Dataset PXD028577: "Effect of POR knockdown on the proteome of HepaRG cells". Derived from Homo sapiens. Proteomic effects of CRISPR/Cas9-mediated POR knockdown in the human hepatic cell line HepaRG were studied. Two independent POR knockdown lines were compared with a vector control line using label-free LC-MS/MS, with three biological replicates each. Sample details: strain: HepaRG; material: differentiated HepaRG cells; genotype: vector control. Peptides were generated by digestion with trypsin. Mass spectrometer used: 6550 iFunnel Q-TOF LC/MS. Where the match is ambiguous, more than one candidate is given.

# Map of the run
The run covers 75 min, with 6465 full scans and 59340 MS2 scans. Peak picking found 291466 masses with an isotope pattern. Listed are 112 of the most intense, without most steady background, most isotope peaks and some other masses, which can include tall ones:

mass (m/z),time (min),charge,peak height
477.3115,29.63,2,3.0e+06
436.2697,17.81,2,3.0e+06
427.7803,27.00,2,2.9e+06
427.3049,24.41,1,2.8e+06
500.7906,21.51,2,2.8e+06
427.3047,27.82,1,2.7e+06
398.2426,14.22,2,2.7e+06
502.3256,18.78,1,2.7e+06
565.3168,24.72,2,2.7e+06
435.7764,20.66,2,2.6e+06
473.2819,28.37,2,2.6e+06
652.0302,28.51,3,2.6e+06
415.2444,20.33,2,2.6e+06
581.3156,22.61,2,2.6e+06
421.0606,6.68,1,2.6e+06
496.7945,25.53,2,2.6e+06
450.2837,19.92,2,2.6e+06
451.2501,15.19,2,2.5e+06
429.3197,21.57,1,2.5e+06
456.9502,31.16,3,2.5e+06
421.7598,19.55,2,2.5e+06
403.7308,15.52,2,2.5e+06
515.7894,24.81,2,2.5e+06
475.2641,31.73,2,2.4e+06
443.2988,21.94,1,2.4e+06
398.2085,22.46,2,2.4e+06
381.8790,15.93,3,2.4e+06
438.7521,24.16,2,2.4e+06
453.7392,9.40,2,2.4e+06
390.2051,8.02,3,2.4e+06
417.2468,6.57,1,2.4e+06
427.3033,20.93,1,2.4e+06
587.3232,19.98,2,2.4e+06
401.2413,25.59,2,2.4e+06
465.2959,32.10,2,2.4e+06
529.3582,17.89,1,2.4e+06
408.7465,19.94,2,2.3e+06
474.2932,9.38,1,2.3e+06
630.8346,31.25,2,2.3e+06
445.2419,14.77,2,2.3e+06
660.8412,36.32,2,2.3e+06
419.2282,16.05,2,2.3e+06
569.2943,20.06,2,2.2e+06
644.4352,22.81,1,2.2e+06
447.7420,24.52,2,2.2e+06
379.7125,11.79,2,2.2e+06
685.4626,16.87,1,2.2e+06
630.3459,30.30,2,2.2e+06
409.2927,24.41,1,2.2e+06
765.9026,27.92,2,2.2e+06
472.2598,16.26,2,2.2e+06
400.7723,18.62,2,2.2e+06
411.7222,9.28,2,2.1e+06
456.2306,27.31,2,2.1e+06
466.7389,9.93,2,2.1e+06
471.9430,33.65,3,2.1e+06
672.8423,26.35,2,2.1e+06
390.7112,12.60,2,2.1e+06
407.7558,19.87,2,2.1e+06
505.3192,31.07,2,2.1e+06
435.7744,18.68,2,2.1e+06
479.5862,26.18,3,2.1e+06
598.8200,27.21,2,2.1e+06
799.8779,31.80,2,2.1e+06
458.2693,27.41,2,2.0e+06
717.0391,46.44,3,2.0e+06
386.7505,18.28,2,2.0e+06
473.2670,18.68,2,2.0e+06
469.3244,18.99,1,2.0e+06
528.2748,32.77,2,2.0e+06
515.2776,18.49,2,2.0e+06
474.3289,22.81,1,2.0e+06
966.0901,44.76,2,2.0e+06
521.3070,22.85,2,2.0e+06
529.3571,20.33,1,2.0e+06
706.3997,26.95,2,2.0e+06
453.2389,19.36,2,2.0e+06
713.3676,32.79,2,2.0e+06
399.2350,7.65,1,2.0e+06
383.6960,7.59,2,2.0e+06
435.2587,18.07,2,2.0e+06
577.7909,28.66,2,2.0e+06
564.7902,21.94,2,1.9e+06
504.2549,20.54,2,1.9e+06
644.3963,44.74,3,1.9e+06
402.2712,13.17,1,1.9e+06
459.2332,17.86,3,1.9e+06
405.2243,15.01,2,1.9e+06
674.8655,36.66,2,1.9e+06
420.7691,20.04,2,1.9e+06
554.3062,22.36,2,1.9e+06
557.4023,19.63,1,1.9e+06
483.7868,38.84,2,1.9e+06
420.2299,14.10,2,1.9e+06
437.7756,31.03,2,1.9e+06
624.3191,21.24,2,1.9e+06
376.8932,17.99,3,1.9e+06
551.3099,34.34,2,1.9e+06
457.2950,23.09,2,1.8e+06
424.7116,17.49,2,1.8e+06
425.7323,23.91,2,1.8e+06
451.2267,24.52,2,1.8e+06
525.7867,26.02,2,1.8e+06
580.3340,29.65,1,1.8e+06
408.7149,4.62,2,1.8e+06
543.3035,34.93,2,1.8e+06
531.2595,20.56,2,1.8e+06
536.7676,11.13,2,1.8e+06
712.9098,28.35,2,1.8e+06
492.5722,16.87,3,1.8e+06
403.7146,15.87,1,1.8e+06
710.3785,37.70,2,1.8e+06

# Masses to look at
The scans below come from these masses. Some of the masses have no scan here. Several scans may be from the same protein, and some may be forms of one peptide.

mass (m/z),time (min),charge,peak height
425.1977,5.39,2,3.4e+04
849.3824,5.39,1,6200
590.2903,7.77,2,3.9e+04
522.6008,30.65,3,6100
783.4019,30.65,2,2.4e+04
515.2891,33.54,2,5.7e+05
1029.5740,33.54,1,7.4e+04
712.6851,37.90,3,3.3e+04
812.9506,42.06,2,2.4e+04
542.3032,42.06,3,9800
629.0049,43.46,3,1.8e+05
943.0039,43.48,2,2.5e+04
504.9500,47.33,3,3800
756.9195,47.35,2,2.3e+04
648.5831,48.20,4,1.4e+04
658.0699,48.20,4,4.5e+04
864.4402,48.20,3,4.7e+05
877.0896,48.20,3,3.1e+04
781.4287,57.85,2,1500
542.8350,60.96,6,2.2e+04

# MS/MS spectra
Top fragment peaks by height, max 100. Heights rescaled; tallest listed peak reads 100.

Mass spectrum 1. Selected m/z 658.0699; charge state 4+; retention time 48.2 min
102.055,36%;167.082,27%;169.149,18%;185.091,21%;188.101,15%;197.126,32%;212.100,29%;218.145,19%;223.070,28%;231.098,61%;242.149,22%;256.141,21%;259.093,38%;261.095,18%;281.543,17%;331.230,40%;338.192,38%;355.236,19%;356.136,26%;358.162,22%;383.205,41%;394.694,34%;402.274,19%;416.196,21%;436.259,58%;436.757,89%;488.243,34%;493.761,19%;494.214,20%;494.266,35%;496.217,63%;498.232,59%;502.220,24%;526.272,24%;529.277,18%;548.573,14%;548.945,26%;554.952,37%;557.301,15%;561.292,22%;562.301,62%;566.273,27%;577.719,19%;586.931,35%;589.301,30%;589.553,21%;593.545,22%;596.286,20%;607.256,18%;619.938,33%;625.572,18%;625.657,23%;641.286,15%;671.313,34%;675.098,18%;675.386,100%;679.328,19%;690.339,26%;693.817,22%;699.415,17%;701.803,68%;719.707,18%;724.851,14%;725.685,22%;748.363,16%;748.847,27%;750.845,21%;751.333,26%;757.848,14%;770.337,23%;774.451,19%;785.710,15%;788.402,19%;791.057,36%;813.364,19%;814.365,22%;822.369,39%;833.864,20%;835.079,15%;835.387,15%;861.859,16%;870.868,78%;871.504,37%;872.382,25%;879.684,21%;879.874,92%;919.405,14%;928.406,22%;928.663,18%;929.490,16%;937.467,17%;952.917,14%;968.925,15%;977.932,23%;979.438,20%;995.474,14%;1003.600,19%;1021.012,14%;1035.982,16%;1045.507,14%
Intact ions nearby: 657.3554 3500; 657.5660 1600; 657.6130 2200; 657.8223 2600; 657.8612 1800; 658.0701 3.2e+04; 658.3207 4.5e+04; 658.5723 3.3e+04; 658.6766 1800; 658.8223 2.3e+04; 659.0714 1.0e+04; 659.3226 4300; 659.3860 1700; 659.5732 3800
Peaks accounted for:
675.39 y6
562.30 y5
231.10 a2
498.23 internal PWVD
436.26 y8++
383.21 internal PWV
331.23 y3
259.09 b2
338.19 y6++
871.50 y8
102.06 a1
690.34 y12++
593.55 y21++++
416.20 internal C[+57.0215]ALA
774.45 y7
402.27 y4
788.40 y14++
937.47 y17++
641.29 b5
Best hit: EEPWVDPNSPVLLEDPVLC[+57.0215]ALAK plus a calcium ion in place of two protons (+37.947 Da), site not determined
Confidence: 90%

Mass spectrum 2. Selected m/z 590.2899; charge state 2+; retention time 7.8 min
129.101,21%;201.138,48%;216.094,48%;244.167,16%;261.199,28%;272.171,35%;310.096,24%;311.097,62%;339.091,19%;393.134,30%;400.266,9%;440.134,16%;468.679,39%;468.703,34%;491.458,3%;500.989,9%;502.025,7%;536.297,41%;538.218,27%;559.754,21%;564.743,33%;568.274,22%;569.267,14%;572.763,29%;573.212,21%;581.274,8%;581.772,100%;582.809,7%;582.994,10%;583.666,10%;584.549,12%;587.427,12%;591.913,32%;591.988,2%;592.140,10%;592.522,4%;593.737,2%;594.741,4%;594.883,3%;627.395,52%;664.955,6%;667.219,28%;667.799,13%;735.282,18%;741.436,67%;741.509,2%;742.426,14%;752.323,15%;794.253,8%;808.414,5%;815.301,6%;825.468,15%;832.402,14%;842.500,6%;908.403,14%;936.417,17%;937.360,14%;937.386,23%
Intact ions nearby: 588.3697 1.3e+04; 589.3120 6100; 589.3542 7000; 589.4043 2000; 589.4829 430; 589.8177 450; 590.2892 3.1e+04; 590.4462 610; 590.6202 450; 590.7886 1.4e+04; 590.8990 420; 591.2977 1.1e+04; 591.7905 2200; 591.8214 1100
Peaks accounted for: none made
Best hit: none found

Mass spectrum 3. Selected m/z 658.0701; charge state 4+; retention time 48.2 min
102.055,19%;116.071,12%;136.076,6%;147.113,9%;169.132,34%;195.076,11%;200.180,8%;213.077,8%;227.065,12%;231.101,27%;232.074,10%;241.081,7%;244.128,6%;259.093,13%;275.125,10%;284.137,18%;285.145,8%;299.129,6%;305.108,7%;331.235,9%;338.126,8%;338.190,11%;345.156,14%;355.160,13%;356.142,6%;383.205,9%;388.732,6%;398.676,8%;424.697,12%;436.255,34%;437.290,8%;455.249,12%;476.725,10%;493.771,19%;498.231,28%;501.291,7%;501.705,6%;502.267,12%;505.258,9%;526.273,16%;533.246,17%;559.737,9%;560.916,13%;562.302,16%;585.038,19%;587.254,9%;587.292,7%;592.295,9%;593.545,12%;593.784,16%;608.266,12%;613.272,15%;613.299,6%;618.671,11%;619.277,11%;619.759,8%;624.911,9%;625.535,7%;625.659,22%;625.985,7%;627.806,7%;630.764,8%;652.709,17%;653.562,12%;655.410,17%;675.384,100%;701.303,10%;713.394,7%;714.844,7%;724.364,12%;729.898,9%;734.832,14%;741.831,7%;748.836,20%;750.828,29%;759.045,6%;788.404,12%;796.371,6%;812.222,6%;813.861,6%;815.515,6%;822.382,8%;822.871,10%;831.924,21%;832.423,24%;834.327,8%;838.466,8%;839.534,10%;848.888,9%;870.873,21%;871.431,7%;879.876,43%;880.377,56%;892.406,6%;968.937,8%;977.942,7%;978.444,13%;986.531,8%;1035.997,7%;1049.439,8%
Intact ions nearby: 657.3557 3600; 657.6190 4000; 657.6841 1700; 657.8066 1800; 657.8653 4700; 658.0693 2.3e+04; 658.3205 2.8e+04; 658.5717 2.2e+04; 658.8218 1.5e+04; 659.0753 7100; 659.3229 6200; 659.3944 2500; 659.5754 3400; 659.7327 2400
Peaks accounted for:
675.38 y6
436.26 y8++
498.23 internal PWVD
231.10 a2
832.42 y15++ M+1
831.92 y15++
493.77 y9++
102.06 a1
562.30 y5
345.16 internal LC[+57.0215]A
259.09 b2
653.56 precursor-H2O++++
593.55 y21++++
788.40 y14++
331.24 y3
147.11 y1
383.21 internal PWV
986.53 y9
241.08 b2-H2O
1036.00 y19-NH3++
356.14 b3
Best hit: EEPWVDPNSPVLLEDPVLC[+57.0215]ALAK with a potassium ion in place of a proton (+37.956 Da) (unlocalised)
Confidence: 40%
Close rivals: something else (confidence 60%)

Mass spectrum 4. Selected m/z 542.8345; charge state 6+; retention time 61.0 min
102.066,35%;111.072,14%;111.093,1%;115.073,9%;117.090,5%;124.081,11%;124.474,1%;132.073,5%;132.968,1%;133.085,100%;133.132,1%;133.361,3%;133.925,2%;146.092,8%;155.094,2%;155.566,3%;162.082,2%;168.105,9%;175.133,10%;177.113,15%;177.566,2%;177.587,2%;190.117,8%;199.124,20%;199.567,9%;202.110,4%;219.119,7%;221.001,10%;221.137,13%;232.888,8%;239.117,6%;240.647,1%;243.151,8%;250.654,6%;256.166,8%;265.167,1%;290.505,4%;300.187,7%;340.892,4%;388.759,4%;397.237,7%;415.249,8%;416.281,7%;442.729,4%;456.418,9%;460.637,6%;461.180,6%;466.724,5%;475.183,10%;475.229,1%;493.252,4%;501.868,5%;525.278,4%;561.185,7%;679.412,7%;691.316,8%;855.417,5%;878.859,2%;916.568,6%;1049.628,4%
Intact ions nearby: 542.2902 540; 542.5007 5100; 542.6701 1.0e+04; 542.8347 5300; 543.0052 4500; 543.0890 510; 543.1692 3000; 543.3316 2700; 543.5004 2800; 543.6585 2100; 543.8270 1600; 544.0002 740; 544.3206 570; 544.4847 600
Peaks accounted for: none made
Best hit: unassigned

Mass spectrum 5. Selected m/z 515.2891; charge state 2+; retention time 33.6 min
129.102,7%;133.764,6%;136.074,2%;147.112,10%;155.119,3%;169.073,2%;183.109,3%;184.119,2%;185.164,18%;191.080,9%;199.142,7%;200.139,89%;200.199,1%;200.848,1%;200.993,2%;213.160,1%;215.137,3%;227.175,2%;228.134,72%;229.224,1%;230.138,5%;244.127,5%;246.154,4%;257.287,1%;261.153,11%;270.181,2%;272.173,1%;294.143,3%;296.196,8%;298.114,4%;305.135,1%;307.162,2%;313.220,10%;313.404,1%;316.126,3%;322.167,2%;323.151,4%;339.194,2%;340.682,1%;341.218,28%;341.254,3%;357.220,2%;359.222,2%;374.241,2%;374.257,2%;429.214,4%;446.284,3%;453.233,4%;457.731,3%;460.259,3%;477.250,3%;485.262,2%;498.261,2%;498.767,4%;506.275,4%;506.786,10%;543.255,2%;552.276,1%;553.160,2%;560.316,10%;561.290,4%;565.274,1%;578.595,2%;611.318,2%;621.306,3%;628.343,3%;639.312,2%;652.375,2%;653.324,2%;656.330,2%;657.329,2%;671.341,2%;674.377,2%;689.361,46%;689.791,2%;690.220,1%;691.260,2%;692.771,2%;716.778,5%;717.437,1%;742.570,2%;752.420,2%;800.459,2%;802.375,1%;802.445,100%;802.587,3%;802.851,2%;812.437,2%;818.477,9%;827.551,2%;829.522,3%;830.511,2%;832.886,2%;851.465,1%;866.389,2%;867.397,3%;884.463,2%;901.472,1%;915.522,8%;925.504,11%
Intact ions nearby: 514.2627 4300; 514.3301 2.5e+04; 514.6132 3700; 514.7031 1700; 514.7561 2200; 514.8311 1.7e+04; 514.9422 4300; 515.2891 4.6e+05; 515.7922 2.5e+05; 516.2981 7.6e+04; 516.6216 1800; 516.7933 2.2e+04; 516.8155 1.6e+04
Peaks accounted for:
802.45 y6
200.14 a2
228.13 b2
689.36 y5
341.22 b3
261.15 y2
313.22 a3
560.32 y4
147.11 y1
915.52 y7
129.10 y1-H2O
244.13 y2-NH3
506.28 precursor-H2O++
429.21 internal IEW
453.23 b4-NH3
628.34 a5
316.13 internal EW
671.34 y5-H2O
543.26 internal EWLN
227.18 internal LI
374.24 y3
656.33 b5
639.31 b5-NH3
Best hit: NLIEWLNK
Confidence: 99%

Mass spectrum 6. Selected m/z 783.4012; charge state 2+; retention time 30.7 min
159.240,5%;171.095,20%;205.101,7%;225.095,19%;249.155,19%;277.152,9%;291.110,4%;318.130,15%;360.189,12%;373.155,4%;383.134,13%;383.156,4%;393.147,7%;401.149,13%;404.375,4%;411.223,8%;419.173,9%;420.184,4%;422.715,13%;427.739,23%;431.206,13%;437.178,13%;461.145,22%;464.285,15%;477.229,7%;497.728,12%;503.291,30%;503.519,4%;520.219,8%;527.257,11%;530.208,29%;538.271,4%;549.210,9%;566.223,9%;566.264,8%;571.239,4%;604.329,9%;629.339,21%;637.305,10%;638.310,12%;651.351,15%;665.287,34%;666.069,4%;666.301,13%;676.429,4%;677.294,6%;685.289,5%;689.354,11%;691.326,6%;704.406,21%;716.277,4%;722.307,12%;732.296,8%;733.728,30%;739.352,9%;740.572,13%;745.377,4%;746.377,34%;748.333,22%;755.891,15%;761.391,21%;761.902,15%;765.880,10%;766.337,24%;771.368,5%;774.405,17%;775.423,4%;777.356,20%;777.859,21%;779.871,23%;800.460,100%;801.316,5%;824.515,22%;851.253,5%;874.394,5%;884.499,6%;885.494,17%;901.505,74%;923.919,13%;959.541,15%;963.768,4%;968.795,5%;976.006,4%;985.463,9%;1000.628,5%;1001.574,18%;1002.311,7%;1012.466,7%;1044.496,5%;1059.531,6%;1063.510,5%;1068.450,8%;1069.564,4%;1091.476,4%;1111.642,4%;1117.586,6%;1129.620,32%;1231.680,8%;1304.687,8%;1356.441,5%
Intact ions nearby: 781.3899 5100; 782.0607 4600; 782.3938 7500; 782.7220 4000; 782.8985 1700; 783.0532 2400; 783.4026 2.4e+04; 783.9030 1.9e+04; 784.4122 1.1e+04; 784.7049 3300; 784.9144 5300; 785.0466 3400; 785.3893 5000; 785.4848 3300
Peaks accounted for:
800.46 y8
901.51 y9
665.29 b6
1129.62 y11
503.29 y5
766.34 b7
748.33 b7-H2O
774.41 precursor-H2O++
318.13 b3-H2O
437.18 b4
604.33 y6
566.22 b5
419.17 b4-H2O
477.23 internal FTEV
1063.51 b10
Best hit: MGFTEVTPVTGASLR
Confidence: 90%

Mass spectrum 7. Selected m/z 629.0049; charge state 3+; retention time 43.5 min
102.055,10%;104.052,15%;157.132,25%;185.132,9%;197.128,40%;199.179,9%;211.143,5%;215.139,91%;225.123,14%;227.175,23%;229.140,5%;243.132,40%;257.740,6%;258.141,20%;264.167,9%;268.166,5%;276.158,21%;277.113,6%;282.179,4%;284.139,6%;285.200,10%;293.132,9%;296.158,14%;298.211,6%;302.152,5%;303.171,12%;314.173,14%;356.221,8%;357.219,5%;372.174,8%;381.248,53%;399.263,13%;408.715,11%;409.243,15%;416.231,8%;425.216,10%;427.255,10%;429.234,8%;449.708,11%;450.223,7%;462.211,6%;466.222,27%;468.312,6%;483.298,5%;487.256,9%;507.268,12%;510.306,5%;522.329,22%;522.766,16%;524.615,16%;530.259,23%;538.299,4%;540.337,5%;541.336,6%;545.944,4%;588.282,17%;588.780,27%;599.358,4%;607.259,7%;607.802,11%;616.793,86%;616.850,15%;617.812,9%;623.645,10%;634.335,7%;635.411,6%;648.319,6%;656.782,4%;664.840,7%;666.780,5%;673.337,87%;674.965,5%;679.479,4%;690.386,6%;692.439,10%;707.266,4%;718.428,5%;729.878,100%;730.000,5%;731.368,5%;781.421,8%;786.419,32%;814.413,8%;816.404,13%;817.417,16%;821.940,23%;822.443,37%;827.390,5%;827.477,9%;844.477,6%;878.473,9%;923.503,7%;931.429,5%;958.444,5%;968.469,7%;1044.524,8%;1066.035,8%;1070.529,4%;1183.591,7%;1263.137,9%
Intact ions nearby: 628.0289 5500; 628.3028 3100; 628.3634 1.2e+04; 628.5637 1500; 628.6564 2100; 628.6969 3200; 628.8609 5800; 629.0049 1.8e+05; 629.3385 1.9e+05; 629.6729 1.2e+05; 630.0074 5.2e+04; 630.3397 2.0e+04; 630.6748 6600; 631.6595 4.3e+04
Peaks accounted for:
729.88 y13++
215.14 a2
673.34 y12++
616.79 y11++
243.13 b2
822.44 y15++ M+1
786.42 y14++
466.22 y8++
821.94 y15++
227.18 internal IL
522.33 b5-H2O
276.16 y2
258.14 y2-H2O
588.28 y10++
524.62 y14+++
522.77 y9++
104.05 imm. M
409.24 b4-H2O
225.12 b2-H2O
314.17 b3
296.16 b3-H2O
816.40 y7
399.26 a4
408.72 y7++
692.44 b7-H2O
102.06 a1
427.26 b4
199.18 internal IL-CO
878.47 y16++
1044.52 y9
635.41 b6-H2O
298.21 internal LAI
648.32 y5
302.15 internal LGM
931.43 y8
540.34 b5
Best hit: ELAILLGMLDPAEKDEK
Confidence: 99%

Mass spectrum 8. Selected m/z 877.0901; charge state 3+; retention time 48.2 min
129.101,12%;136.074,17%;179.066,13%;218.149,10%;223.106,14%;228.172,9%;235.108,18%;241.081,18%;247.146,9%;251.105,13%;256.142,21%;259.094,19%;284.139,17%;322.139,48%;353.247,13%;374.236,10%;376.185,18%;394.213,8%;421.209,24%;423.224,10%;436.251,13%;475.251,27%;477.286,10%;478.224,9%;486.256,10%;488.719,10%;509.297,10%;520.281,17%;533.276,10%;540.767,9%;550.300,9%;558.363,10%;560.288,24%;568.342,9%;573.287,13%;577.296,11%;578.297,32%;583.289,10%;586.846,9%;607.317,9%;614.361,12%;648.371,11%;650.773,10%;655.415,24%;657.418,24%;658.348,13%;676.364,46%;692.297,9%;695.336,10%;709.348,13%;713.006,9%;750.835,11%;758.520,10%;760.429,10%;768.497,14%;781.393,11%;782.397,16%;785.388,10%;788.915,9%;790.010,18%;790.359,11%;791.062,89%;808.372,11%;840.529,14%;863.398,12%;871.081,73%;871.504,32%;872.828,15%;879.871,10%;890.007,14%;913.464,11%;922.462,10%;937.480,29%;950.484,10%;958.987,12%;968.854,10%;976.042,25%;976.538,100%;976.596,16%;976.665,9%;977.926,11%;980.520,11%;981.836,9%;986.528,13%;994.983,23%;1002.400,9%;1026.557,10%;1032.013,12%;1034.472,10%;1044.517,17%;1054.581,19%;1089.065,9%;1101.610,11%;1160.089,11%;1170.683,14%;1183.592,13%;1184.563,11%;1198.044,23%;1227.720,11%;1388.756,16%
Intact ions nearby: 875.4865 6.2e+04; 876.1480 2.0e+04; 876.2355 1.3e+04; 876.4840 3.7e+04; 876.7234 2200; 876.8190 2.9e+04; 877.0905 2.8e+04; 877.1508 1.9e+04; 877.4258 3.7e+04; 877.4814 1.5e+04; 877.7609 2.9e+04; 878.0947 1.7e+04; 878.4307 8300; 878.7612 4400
Peaks accounted for:
791.06 y21+++
871.08 precursor-H2O+++
871.50 y8
994.98 y18++
259.09 b2
241.08 b2-H2O
1044.52 y19++
436.25 y8++
986.53 y9
129.10 y1-H2O
218.15 y2
Best hit: EEPWVDPNSPVLLEDPVLC[+57.0215]ALAK with a calcium ion in place of two protons (+37.947 Da); the site is not settled
Confidence: 40%
Close rivals: something else (confidence 60%)

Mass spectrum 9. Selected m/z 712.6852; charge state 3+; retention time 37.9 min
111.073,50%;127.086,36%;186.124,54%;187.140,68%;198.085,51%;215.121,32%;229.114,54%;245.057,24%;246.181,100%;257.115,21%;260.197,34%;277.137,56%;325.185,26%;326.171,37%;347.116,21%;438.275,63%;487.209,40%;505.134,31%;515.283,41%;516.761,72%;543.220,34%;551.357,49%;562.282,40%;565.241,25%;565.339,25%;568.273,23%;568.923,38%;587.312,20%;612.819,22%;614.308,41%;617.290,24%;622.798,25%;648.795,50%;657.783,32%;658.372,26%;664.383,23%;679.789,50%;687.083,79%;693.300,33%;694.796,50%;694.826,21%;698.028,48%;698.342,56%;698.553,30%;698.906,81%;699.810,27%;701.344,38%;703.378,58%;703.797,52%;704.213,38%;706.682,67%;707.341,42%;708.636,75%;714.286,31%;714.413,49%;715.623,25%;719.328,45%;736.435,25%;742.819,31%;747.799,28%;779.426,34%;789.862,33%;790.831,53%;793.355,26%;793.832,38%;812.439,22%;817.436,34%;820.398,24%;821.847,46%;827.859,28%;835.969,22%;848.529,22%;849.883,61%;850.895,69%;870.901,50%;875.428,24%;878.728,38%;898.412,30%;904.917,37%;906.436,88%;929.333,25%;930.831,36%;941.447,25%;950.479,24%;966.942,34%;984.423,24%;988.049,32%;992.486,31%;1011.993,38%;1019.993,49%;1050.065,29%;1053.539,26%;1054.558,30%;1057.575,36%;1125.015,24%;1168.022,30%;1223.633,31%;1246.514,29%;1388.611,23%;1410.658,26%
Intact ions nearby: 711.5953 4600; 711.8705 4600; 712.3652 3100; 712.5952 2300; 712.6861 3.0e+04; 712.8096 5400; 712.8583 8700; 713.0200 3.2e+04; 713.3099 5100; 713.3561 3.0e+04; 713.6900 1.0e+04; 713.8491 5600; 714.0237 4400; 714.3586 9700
Peaks accounted for: none made
Best hit: no reliable match

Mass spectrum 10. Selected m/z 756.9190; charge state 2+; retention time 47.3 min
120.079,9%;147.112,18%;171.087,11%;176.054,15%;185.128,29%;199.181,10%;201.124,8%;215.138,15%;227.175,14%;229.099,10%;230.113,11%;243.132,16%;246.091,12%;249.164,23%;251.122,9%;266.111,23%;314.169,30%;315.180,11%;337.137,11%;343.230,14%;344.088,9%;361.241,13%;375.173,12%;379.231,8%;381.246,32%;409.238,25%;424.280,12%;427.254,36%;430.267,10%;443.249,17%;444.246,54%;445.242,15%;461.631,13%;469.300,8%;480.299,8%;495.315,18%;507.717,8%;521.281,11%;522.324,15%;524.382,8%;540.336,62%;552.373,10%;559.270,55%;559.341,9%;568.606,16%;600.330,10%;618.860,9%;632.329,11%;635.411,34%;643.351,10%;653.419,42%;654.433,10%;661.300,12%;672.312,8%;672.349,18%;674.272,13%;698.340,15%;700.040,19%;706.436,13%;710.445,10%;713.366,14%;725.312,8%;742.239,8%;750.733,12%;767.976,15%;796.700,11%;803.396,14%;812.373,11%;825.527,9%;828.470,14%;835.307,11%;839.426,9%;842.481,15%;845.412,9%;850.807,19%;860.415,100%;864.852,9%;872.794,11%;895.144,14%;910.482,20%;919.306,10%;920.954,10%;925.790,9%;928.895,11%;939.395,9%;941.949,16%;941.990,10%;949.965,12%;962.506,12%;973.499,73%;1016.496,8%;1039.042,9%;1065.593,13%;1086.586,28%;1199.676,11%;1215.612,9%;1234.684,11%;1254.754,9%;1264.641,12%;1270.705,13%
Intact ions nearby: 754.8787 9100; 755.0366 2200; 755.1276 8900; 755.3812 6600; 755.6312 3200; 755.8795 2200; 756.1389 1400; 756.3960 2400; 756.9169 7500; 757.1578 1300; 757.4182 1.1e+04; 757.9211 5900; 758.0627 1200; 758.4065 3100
Relative to scan 7, this peptide measures about 372.17 Da lighter. Recurring here: that scan's b2, b3, b4 and b5. Moved by the same mass, divided by the ion's charge: scan 7's y7 to 444.25 (y4 here), y8 to 559.27 (y5 here), y9 to 672.35 (y6 here), y14++ to 600.33 (y11++ here).
Peaks accounted for:
860.42 y8
973.50 y9
540.34 b5
559.27 y5
444.25 y4
653.42 b6
427.25 b4
635.41 b6-H2O
314.17 b3
185.13 internal LA
1086.59 y10
409.24 b4-H2O
147.11 y1
672.35 y6
243.13 b2
522.32 b5-H2O
215.14 a2
227.18 internal IL
803.40 y7
1270.71 y12
1199.68 y11
199.18 internal IL-CO
710.45 b7
600.33 y11++
Best hit: ELAILLGMLDPAEK
Confidence: 99%

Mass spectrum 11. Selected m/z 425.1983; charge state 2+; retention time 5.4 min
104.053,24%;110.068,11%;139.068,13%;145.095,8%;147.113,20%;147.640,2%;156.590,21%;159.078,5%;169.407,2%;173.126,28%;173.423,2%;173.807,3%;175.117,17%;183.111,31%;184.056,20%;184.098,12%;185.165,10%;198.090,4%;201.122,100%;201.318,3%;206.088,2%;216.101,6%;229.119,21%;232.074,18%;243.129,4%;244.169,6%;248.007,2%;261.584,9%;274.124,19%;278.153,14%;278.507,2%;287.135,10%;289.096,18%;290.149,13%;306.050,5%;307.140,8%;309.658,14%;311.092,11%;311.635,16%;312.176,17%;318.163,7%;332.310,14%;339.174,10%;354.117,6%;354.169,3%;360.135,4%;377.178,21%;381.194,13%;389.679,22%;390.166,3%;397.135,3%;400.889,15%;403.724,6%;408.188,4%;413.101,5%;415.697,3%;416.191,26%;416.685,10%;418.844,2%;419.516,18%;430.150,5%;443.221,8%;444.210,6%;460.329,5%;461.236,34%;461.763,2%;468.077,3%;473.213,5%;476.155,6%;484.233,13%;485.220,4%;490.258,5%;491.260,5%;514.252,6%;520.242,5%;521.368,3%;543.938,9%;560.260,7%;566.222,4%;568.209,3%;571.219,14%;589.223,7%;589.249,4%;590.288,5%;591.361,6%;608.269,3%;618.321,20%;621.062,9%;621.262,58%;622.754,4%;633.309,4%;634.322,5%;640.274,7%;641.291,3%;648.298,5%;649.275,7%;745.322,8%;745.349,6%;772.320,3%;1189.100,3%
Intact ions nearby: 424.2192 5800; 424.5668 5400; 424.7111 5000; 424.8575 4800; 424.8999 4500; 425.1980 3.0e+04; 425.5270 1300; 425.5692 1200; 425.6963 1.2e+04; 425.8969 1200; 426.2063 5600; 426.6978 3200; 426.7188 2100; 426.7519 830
Peaks accounted for:
416.19 precursor-H2O++
389.68 y6++
377.18 y3
618.32 y5
232.07 b2
175.12 y1
309.66 y5++
571.22 b5-NH3
416.69 precursor-NH3++
473.21 b4
490.26 y4
360.14 b3
Best hit: AC[+57.0215]QLDSR
Confidence: 95%

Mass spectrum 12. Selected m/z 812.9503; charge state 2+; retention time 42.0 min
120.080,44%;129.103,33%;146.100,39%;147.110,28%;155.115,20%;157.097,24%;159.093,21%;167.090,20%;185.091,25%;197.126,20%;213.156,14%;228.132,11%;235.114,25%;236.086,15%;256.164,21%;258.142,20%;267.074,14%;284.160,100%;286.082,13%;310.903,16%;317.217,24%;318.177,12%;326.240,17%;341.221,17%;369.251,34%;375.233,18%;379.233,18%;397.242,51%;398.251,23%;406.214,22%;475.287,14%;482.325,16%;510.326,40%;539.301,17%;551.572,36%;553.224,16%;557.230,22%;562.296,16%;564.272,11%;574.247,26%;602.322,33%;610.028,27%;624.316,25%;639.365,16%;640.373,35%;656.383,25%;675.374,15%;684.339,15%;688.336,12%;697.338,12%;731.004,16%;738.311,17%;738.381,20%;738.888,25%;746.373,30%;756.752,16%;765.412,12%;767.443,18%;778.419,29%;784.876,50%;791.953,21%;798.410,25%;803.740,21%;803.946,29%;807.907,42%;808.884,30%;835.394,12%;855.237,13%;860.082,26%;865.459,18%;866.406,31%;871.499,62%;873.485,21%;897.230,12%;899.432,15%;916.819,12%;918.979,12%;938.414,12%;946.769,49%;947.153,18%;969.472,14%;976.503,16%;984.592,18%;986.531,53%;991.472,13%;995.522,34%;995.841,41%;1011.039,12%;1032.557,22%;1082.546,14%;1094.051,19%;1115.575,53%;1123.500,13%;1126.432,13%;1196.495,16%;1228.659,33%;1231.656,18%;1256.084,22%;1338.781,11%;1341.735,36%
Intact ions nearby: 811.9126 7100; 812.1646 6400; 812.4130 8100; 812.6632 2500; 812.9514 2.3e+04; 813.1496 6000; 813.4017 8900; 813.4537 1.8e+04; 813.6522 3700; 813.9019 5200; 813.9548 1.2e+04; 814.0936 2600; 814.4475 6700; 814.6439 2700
Relative to scan 1, this peptide measures about 1004.36 Da lighter. Recurring here: scan 1's y5, y6 and y8.
Peaks accounted for:
284.16 b3
871.50 y8
986.53 y9
1115.58 y10
397.24 b4
510.33 b5
1341.74 y12
1228.66 y11
129.10 y1-H2O
803.95 precursor-H2O++
147.11 y1
185.09 b2
157.10 a2
256.16 a3
379.23 b4-H2O
326.24 internal VLL
639.37 b6
562.30 y5
675.37 y6
Best hit: SPVLLEDPVLC[+57.0215]ALAK
Confidence: 99%

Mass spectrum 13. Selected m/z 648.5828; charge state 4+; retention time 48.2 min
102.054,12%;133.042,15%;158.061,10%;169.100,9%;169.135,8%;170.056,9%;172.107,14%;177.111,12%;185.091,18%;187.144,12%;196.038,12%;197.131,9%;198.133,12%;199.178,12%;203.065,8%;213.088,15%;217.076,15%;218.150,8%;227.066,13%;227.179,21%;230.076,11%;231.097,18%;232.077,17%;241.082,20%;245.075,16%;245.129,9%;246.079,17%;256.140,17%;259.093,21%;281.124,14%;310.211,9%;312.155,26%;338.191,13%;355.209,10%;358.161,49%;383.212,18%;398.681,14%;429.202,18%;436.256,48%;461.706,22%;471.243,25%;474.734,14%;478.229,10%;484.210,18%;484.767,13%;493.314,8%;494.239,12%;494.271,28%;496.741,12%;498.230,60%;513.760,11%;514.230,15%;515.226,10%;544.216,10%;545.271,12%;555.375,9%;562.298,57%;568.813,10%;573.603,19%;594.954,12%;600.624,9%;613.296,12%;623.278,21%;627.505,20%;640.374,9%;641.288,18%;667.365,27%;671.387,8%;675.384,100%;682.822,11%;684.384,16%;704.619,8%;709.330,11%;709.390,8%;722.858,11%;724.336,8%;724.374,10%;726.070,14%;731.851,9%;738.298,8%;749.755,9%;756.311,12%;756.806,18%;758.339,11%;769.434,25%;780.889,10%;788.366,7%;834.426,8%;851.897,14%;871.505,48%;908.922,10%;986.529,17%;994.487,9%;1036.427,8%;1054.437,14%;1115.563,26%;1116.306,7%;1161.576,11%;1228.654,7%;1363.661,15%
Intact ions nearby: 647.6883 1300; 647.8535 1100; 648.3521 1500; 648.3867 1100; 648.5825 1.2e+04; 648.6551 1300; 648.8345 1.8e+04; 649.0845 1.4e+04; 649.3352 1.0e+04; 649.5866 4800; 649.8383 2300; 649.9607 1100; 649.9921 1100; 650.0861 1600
Compared with scan 1, the neutral mass is about 37.95 Da lighter. Recurring here: scan 1's b2, b5, y5, y6, y6++, y8 and y8++. Moved by the same mass, divided by the ion's charge: scan 1's y14++ to 769.43.
Peaks accounted for:
675.38 y6
498.23 internal PWVD
562.30 y5
358.16 internal LED
436.26 y8++
871.51 y8
667.37 internal PVLLED
1115.56 y10
312.16 internal VDP
471.24 internal LLED
769.43 y14++
623.28 b5-H2O
259.09 b2
241.08 b2-H2O
231.10 a2
641.29 b5
986.53 y9
1363.66 b12
133.04 imm. C(cam)
1054.44 b9
338.19 y6++
484.77 y9-H2O++
756.31 b6
102.05 a1
613.30 a5
545.27 y5-NH3
709.33 internal PWVDPN
310.21 internal PVL
1036.43 b9-H2O
738.30 b6-H2O
671.39 y12++
218.15 y2
1228.65 y11
Best hit: EEPWVDPNSPVLLEDPVLC[+57.0215]ALAK
Confidence: 99%

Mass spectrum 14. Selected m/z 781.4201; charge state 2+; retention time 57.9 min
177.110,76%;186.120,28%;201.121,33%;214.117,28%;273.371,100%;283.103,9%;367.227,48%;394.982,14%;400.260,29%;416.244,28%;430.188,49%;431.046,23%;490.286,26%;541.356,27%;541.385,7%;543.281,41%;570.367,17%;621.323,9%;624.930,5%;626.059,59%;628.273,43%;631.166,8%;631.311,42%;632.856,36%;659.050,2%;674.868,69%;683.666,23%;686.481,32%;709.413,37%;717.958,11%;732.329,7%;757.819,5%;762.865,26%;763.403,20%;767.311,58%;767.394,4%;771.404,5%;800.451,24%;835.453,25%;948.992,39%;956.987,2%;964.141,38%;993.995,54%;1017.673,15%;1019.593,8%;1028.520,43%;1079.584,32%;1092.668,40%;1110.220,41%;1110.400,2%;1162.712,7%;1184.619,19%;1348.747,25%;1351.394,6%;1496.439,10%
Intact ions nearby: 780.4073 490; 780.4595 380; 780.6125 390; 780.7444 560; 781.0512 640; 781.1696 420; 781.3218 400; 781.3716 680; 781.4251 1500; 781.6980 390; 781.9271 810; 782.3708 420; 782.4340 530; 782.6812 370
Peaks accounted for:
674.87 y12++
430.19 b4
543.28 b5
186.12 a2
214.12 b2
490.29 y4
1348.75 y12
835.45 y7
621.32 y5
1019.59 y9
Best hit: NVSEIIATIMETLK
Confidence: 90%

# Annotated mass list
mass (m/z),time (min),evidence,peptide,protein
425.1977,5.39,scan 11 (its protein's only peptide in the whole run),AC[+57.0215]QLDSR,FBXO3 (rests on one peptide)
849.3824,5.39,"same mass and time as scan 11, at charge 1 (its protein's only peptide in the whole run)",AC[+57.0215]QLDSR,FBXO3 (rests on one peptide)
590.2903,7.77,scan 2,not assigned,-
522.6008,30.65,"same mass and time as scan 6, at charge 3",MGFTEVTPVTGASLR,ADAR
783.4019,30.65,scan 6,MGFTEVTPVTGASLR,ADAR
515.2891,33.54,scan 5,NLIEWLNK,CMBL
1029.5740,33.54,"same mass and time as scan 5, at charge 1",NLIEWLNK,CMBL
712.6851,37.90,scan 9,not assigned,-
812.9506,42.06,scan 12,SPVLLEDPVLC[+57.0215]ALAK,AKR1C1 (or a close relative)
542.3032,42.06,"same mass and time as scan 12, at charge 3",SPVLLEDPVLC[+57.0215]ALAK,AKR1C1 (or a close relative)
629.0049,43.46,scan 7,ELAILLGMLDPAEKDEK,PRDX6
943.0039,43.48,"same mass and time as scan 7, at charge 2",ELAILLGMLDPAEKDEK,PRDX6
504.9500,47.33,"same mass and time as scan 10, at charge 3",ELAILLGMLDPAEK,PRDX6
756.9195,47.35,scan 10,ELAILLGMLDPAEK,PRDX6
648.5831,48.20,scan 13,EEPWVDPNSPVLLEDPVLC[+57.0215]ALAK,AKR1C1 (or a close relative)
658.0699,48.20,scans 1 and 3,EEPWVDPNSPVLLEDPVLC[+57.0215]ALAK + a calcium ion in place of two protons (+37.947 Da) (site open),AKR1C1 (or a close relative)
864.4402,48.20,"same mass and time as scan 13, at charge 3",EEPWVDPNSPVLLEDPVLC[+57.0215]ALAK,AKR1C1 (or a close relative)
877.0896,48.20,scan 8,"EEPWVDPNSPVLLEDPVLC[+57.0215]ALAK, carrying a calcium ion in place of two protons (+37.947 Da) at an undetermined site (only a guess)","AKR1C1 (or a close relative), if the peptide is right"
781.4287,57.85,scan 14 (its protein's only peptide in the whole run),NVSEIIATIMETLK,IDNK (rests on one peptide)
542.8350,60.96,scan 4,not assigned,-

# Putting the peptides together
- Scans 1, 12 and 13: 2 peptides of Aldo-keto reductase family 1 member C1 (AKR1C1, Q04828). These scans cover residues 224-246 of its 323 residues. Each could also come from a close relative. Scans 3 and 8 may belong here too.
- Scans 7 and 10: 2 peptides of Peroxiredoxin-6 (PRDX6, P30041). These scans cover residues 109-125 of its 224 residues.